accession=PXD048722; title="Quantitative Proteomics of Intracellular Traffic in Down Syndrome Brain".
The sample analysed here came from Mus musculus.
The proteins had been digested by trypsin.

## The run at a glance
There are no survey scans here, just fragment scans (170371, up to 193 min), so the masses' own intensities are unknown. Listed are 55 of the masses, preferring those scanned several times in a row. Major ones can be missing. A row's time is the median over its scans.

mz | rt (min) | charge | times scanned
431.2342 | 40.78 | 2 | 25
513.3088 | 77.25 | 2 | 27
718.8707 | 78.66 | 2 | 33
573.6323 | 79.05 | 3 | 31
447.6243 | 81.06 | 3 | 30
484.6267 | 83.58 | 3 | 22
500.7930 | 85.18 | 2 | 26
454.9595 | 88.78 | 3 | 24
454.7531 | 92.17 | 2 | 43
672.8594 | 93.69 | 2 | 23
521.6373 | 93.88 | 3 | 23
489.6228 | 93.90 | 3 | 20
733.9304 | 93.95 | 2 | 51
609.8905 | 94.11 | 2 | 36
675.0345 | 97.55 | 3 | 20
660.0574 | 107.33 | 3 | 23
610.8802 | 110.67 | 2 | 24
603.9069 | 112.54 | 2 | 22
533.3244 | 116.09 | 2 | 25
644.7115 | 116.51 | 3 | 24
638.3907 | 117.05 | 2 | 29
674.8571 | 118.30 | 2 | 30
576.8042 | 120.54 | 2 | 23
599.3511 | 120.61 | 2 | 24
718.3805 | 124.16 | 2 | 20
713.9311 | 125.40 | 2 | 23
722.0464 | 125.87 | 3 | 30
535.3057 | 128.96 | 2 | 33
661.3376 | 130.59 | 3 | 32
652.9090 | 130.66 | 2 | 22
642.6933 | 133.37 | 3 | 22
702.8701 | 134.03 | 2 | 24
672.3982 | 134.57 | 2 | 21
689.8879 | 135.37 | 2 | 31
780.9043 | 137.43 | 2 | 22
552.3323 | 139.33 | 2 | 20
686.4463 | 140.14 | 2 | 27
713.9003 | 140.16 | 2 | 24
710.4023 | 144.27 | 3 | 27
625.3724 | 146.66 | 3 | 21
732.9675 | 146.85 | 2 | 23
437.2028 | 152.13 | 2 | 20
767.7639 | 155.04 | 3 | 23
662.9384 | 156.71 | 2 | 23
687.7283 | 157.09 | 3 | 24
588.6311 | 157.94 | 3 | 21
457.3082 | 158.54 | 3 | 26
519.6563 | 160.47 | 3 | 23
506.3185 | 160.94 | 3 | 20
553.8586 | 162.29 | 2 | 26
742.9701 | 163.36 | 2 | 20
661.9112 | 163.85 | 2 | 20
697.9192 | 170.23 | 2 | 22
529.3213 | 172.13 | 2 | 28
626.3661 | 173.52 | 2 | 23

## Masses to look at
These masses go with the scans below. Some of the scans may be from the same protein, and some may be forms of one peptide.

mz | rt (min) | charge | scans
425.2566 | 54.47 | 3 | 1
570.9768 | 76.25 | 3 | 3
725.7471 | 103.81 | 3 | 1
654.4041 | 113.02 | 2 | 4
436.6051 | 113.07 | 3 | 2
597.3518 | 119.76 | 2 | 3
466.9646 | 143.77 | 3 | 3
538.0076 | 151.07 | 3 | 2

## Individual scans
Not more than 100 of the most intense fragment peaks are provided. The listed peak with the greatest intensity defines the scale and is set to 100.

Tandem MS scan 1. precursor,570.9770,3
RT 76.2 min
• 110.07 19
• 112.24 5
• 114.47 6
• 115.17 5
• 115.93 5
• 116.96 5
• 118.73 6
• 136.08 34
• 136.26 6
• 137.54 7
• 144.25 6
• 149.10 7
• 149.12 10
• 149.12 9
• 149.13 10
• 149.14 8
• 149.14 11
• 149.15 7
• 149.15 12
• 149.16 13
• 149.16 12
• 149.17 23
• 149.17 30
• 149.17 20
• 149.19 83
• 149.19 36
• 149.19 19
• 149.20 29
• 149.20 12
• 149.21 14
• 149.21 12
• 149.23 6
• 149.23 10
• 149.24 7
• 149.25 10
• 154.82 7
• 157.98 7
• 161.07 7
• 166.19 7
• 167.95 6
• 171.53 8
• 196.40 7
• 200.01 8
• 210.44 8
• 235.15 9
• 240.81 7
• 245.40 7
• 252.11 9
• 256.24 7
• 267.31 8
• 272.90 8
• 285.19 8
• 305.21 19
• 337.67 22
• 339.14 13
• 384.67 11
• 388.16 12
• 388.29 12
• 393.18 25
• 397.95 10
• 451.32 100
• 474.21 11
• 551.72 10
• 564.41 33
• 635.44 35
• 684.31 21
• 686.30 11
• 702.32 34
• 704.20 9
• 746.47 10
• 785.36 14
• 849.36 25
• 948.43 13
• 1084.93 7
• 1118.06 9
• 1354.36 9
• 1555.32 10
First choice: YSHNSLM[Oxidation]VQAIK[TMTpro]
Probability correct: 0.99
Protein: WD repeat-containing protein 7 (Wdr7, Q920I9)
Marked peaks:
m/z 451.32: y1
m/z 635.44: y3
m/z 702.32: b6
m/z 136.08: immonium Y
m/z 564.41: y2
m/z 849.36: b7
m/z 684.31: b6-H2O
m/z 110.07: immonium H
m/z 305.21: whole tag
m/z 785.36: b7-CH4SO
m/z 339.14: int(SHN)
m/z 948.43: b8
m/z 388.16: b3
m/z 746.47: y4-NH3

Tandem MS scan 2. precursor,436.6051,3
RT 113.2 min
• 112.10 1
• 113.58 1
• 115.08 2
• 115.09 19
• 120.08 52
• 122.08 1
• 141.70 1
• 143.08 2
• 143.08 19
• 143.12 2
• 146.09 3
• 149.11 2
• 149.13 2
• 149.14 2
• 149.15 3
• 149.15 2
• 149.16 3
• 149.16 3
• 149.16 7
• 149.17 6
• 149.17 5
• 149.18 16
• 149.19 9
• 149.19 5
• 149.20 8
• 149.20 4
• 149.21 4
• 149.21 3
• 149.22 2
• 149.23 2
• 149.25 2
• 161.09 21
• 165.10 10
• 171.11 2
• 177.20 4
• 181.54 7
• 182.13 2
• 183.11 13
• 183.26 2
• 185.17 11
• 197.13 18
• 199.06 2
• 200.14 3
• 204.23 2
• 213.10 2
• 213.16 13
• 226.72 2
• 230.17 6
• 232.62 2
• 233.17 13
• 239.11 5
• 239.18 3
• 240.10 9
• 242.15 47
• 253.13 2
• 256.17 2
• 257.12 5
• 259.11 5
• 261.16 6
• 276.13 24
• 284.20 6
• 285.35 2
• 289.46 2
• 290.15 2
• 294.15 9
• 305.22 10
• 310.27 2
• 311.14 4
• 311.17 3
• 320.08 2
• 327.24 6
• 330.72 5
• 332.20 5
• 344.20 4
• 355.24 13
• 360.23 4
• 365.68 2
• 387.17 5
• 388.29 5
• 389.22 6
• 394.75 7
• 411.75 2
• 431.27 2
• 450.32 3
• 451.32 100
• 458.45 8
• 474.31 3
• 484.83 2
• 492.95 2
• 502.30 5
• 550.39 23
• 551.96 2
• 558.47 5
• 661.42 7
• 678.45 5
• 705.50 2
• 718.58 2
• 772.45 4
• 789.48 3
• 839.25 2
First choice: AAVLFQQVK[TMTpro]
Probability correct: 0.99
Protein: WD repeat-containing protein 7 (Wdr7, Q920I9)
Marked peaks:
m/z 451.32: y1
m/z 120.08: immonium F
m/z 242.15: b3
m/z 276.13: int(FQ)
m/z 550.39: y2
m/z 115.09: a2
m/z 143.08: b2
m/z 355.24: b4
m/z 233.17: int(LF-CO)
m/z 213.16: int(VL)
m/z 185.17: int(VL-CO)
m/z 305.22: whole tag
m/z 661.42: y3-NH3
m/z 261.16: int(LF)
m/z 389.22: int(LFQ)
m/z 327.24: a4
m/z 284.20: int(AVL)
m/z 257.12: int(QQ)
m/z 502.30: b5
m/z 678.45: y3
m/z 360.23: int(VLF)
m/z 789.48: y4-NH3
m/z 474.31: a5
m/z 171.11: int(AV)
m/z 431.27: int(AVLF)
m/z 143.12: int(AV-CO)

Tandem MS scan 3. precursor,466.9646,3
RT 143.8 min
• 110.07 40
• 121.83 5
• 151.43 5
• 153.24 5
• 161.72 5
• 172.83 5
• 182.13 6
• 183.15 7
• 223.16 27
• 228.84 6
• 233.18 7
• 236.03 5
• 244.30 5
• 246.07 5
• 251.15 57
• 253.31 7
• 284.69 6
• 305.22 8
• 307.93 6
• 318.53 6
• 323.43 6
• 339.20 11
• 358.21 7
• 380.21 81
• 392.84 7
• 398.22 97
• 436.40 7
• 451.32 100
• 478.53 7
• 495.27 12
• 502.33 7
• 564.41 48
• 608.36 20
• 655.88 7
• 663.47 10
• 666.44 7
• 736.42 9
First choice: HLFPIQVIK[TMTpro]
Probability correct: 0.99
Protein: WD repeat-containing protein 7 (Wdr7, Q920I9)
Marked peaks:
m/z 451.32: y1
m/z 398.22: b3
m/z 380.21: b3-H2O
m/z 251.15: b2
m/z 564.41: y2
m/z 110.07: immonium H
m/z 223.16: a2
m/z 608.36: b5
m/z 495.27: b4
m/z 339.20: int(PIQ)
m/z 663.47: y3
m/z 736.42: b6
m/z 305.22: whole tag
m/z 358.21: int(LFP)

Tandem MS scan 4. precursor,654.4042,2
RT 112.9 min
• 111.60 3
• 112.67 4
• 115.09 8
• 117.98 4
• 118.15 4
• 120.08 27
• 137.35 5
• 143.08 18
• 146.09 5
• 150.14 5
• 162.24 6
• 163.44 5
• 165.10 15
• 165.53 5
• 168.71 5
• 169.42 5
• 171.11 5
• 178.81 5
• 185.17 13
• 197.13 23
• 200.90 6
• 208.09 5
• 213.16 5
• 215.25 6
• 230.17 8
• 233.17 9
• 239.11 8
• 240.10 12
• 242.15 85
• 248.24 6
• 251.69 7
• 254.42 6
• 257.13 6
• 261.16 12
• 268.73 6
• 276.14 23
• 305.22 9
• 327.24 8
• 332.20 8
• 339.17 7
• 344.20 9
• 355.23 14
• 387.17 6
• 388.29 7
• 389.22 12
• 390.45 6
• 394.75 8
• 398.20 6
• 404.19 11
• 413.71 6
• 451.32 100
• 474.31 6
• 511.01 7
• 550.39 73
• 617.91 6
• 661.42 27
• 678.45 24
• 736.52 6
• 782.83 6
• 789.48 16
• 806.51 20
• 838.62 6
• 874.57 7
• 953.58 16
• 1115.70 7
The same neutral mass as scan 2, at another charge and at about the same time. Recurring here: scan 2's b2, b3, b4, y1, y2 and y3.
First choice: AAVLFQQVK[TMTpro]
Probability correct: 0.99
Protein: WD repeat-containing protein 7 (Wdr7, Q920I9)
Marked peaks:
m/z 451.32: y1
m/z 242.15: b3
m/z 550.39: y2
m/z 661.42: y3-NH3
m/z 120.08: immonium F
m/z 678.45: y3
m/z 276.14: int(FQ)
m/z 806.51: y4
m/z 143.08: b2
m/z 789.48: y4-NH3
m/z 953.58: y5
m/z 355.23: b4
m/z 185.17: int(VL-CO)
m/z 389.22: int(LFQ)
m/z 261.16: int(LF)
m/z 404.19: int(FQQ)
m/z 233.17: int(LF-CO)
m/z 305.22: whole tag
m/z 115.09: a2
m/z 327.24: a4
m/z 257.13: int(QQ)
m/z 213.16: int(VL)
m/z 171.11: int(AV)

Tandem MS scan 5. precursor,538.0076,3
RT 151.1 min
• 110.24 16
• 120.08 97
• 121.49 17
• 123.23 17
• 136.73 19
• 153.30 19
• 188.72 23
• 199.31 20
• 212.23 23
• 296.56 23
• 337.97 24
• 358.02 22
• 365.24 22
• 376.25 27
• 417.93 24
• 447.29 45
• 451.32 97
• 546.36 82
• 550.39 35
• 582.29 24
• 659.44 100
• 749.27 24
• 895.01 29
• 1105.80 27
Relative to scan 4, the neutral mass is about 304.21 Da heavier. Recurring here: scan 4's y1 and y2. Shifted by that mass: that scan's b2 to 447.29, b3 to 546.36, b4 to 659.44.
First choice: [TMTpro]-AAVLFQQVK[TMTpro]
Probability correct: 0.99
Protein: WD repeat-containing protein 7 (Wdr7, Q920I9)
Marked peaks:
m/z 659.44: b4
m/z 451.32: y1
m/z 120.08: immonium F
m/z 546.36: b3
m/z 447.29: b2
m/z 550.39: y2
m/z 376.25: b1

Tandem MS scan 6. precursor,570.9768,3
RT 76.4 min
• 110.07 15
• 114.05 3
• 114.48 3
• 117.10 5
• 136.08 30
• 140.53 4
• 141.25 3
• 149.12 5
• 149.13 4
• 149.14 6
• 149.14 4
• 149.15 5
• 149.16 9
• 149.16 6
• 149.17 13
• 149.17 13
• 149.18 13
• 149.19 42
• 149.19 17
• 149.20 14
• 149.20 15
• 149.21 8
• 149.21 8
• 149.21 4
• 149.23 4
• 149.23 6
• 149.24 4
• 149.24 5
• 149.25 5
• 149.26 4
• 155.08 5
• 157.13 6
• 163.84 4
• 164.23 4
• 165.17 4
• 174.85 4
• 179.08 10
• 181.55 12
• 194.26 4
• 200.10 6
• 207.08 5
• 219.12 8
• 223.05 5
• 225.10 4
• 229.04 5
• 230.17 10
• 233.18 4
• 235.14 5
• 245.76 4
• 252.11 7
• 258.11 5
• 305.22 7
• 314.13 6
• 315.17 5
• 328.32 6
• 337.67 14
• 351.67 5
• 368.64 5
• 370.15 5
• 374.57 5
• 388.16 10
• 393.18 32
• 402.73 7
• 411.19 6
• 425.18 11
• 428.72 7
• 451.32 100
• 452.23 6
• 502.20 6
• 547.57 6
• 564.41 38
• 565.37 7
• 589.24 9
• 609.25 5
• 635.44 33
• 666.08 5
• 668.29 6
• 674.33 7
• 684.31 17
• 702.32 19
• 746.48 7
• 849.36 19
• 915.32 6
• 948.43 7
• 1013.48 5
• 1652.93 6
Same precursor as scan 1 and at about the same time. The peaks in common include scan 1's b3, b6, b7, b8, y1, y2 and y3.
First choice: YSHNSLM[Oxidation]VQAIK[TMTpro]
Probability correct: 0.99
Protein: WD repeat-containing protein 7 (Wdr7, Q920I9)
Marked peaks:
m/z 451.32: y1
m/z 564.41: y2
m/z 635.44: y3
m/z 136.08: immonium Y
m/z 849.36: b7
m/z 702.32: b6
m/z 684.31: b6-H2O
m/z 110.07: immonium H
m/z 425.18: b7^2
m/z 388.16: b3
m/z 589.24: b5
m/z 674.33: a6
m/z 305.22: whole tag
m/z 948.43: b8
m/z 746.48: y4-NH3
m/z 452.23: int(HNSL)
m/z 502.20: b4
m/z 351.67: b6^2
m/z 315.17: int(NSL)
m/z 370.15: b3-H2O

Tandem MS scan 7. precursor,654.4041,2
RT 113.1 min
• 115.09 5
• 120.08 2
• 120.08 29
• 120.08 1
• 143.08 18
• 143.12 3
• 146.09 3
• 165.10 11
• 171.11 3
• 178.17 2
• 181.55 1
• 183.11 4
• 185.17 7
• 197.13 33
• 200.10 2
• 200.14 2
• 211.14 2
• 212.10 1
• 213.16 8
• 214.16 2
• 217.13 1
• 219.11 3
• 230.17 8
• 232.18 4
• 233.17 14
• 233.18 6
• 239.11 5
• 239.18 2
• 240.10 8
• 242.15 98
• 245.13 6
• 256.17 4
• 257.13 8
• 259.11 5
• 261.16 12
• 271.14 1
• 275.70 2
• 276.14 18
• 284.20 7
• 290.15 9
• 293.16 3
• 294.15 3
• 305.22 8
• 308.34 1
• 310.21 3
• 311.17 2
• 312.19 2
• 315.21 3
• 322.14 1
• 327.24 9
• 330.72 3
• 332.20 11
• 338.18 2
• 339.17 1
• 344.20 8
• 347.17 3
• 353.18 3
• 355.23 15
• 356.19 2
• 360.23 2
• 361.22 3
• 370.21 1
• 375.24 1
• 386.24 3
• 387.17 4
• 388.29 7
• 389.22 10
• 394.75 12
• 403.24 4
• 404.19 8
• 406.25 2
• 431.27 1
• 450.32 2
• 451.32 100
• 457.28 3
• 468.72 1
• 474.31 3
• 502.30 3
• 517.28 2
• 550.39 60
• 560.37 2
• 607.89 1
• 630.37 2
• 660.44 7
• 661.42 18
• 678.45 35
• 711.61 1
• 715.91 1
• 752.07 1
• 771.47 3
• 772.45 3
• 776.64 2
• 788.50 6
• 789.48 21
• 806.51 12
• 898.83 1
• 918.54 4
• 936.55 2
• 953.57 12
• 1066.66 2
The same neutral mass as scan 2, in a different charge state and at about the same time. Recurring here: that scan's b2, b3, b4, b5, y1, y2 and y3.
First choice: AAVLFQQVK[TMTpro]
Probability correct: 0.99
Protein: WD repeat-containing protein 7 (Wdr7, Q920I9)
Marked peaks:
m/z 451.32: y1
m/z 242.15: b3
m/z 550.39: y2
m/z 678.45: y3
m/z 120.08: immonium F
m/z 789.48: y4-NH3
m/z 143.08: b2
m/z 276.14: int(FQ)
m/z 661.42: y3-NH3
m/z 355.23: b4
m/z 233.17: int(LF-CO)
m/z 261.16: int(LF)
m/z 806.51: y4
m/z 953.57: y5
m/z 389.22: int(LFQ)
m/z 327.24: a4
m/z 404.19: int(FQQ)
m/z 257.13: int(QQ)
m/z 305.22: whole tag
m/z 213.16: int(VL)
m/z 185.17: int(VL-CO)
m/z 660.44: y3-H2O
m/z 284.20: int(AVL)
m/z 788.50: y4-H2O
m/z 115.09: a2
m/z 171.11: int(AV)
m/z 143.12: int(AV-CO)
m/z 502.30: b5
m/z 474.31: a5
m/z 517.28: int(LFQQ)
m/z 936.55: y5-NH3
m/z 1066.66: y6
m/z 360.23: int(VLF)
m/z 356.19: int(QQV)
m/z 214.16: a3
m/z 630.37: b6
m/z 431.27: int(AVLF)

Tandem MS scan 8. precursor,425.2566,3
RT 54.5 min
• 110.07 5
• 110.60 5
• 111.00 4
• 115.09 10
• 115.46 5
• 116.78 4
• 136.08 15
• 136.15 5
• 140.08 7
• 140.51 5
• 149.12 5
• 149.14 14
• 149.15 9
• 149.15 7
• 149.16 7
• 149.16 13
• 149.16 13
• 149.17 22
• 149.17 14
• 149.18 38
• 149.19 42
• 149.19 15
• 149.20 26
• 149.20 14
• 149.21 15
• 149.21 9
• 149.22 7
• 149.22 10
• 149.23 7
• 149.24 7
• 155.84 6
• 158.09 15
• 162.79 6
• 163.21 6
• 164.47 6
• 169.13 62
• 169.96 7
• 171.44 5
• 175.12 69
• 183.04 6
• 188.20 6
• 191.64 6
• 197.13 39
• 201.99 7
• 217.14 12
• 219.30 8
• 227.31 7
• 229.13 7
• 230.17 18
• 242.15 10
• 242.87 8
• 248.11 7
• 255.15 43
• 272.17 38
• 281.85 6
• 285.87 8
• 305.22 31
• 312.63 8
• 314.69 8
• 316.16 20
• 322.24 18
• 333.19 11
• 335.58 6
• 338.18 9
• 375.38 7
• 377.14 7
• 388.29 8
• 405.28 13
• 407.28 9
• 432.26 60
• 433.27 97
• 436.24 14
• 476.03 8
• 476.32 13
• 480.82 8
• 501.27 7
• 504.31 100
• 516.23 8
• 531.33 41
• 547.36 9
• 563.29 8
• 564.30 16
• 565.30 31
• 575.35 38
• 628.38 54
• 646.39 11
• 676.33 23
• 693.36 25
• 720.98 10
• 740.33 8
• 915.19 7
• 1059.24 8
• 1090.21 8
First choice: [TMTpro]-QAAAPVVSAR
Probability correct: 0.99
Protein: WD repeat-containing protein 7 (Wdr7, Q920I9)
Marked peaks:
m/z 504.31: b2
m/z 433.27: b1
m/z 175.12: y1
m/z 432.26: y4
m/z 628.38: y6
m/z 531.33: y5
m/z 575.35: b3
m/z 305.22: whole tag
m/z 316.16: y3-NH3
m/z 158.09: y1-NH3
m/z 476.32: a2
m/z 405.28: a1
m/z 646.39: b4
m/z 333.19: y3
m/z 547.36: a3
m/z 314.69: y6^2
m/z 229.13: y2-NH3

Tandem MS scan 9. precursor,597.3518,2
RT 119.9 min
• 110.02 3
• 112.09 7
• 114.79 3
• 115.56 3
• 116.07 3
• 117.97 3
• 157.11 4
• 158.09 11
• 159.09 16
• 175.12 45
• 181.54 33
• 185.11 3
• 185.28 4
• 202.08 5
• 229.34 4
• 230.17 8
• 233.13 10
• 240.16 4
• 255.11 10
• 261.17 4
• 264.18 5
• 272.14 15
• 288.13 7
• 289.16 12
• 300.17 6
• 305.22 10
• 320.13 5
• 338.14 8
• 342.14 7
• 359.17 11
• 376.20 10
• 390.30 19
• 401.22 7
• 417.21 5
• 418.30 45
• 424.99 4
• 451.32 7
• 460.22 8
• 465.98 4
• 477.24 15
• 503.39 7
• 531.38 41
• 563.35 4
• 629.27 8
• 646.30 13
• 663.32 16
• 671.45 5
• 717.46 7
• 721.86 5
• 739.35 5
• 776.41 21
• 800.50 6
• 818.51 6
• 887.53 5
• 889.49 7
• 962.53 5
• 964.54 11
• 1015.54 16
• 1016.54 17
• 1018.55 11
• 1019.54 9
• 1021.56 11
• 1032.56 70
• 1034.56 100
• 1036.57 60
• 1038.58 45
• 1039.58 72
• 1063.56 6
First choice: [TMTpro]-LIWTSNR
Probability correct: 0.99
Protein: WD repeat-containing protein 7 (Wdr7, Q920I9)
Marked peaks:
m/z 175.12: y1
m/z 418.30: b1
m/z 531.38: b2
m/z 776.41: y6
m/z 390.30: a1
m/z 663.32: y5
m/z 159.09: immonium W
m/z 272.14: y2-NH3
m/z 477.24: y4
m/z 646.30: y5-NH3
m/z 289.16: y2
m/z 158.09: y1-NH3
m/z 359.17: y3-NH3
m/z 305.22: whole tag
m/z 376.20: y3
m/z 460.22: y4-NH3
m/z 503.39: a2
m/z 401.22: int(IWT)
m/z 112.09: immonium R-NH3
m/z 717.46: b3
m/z 800.50: b4-H2O
m/z 818.51: b4
m/z 887.53: b5-H2O
m/z 157.11: y1-H2O

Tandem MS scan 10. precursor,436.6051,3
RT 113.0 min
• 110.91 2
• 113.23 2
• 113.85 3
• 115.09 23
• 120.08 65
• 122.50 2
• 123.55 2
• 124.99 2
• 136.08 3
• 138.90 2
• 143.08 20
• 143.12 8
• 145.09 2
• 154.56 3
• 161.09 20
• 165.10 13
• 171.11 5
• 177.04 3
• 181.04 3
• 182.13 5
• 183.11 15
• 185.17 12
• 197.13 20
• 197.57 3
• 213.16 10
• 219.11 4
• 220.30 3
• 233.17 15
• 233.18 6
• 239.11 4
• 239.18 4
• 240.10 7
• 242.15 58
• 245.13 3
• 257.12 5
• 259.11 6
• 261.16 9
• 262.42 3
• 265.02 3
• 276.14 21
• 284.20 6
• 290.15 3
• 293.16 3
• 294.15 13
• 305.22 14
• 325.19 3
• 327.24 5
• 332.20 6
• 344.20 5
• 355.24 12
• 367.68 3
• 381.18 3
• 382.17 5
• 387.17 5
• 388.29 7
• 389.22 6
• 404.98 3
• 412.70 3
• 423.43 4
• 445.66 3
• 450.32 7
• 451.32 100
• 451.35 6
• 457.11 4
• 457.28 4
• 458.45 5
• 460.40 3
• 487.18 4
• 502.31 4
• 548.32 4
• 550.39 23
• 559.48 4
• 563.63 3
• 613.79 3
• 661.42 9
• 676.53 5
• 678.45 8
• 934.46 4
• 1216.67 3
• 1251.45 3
The same precursor as scan 2 and at about the same time. Shared peaks include that scan's b2, b3, b4, b5, y1, y2 and y3.
First choice: AAVLFQQVK[TMTpro]
Probability correct: 0.99
Protein: WD repeat-containing protein 7 (Wdr7, Q920I9)
Marked peaks:
m/z 451.32: y1
m/z 120.08: immonium F
m/z 242.15: b3
m/z 115.09: a2
m/z 550.39: y2
m/z 276.14: int(FQ)
m/z 143.08: b2
m/z 233.17: int(LF-CO)
m/z 305.22: whole tag
m/z 185.17: int(VL-CO)
m/z 355.24: b4
m/z 213.16: int(VL)
m/z 261.16: int(LF)
m/z 661.42: y3-NH3
m/z 143.12: int(AV-CO)
m/z 678.45: y3
m/z 389.22: int(LFQ)
m/z 284.20: int(AVL)
m/z 327.24: a4
m/z 257.12: int(QQ)
m/z 171.11: int(AV)
m/z 502.31: b5

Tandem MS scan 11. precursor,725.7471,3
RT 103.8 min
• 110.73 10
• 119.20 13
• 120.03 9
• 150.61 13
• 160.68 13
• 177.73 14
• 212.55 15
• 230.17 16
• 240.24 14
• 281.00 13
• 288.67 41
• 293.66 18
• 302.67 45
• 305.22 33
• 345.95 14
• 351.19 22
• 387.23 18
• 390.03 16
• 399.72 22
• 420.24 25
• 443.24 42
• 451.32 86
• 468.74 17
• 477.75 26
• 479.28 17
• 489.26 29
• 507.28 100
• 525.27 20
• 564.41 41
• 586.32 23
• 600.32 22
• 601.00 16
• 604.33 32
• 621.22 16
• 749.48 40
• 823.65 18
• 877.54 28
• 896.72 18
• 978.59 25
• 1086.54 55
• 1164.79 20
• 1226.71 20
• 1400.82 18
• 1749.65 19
First choice: [TMTpro]-DSPPPSSNIVQGQIK[TMTpro]
Probability correct: 0.99
Protein: WD repeat-containing protein 7 (Wdr7, Q920I9)
Marked peaks:
m/z 507.28: b2
m/z 451.32: y1
m/z 1086.54: b8
m/z 564.41: y2
m/z 749.48: y4
m/z 305.22: whole tag
m/z 604.33: b3
m/z 489.26: b2-H2O
m/z 877.54: y5
m/z 420.24: b1
m/z 586.32: b3-H2O
m/z 479.28: a2

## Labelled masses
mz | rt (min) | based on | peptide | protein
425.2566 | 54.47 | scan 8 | [TMTpro]-QAAAPVVSAR | Wdr7
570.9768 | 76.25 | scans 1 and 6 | YSHNSLM[Oxidation]VQAIK[TMTpro] | Wdr7
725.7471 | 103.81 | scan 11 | [TMTpro]-DSPPPSSNIVQGQIK[TMTpro] | Wdr7
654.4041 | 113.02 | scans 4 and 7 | AAVLFQQVK[TMTpro] | Wdr7
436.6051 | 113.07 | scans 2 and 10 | AAVLFQQVK[TMTpro] | Wdr7
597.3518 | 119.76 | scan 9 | [TMTpro]-LIWTSNR | Wdr7
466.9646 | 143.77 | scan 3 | HLFPIQVIK[TMTpro] | Wdr7
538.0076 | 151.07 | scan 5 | [TMTpro]-AAVLFQQVK[TMTpro] | Wdr7

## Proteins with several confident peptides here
- Scans 1, 2, 3, 4, 5, 6, 7, 8, 9, 10 and 11: 6 peptides of WD repeat-containing protein 7 (Wdr7, Q920I9). These scans cover residues 559-567, 669-680, 739-747, 934-958 and 1467-1473 of its 1489 residues.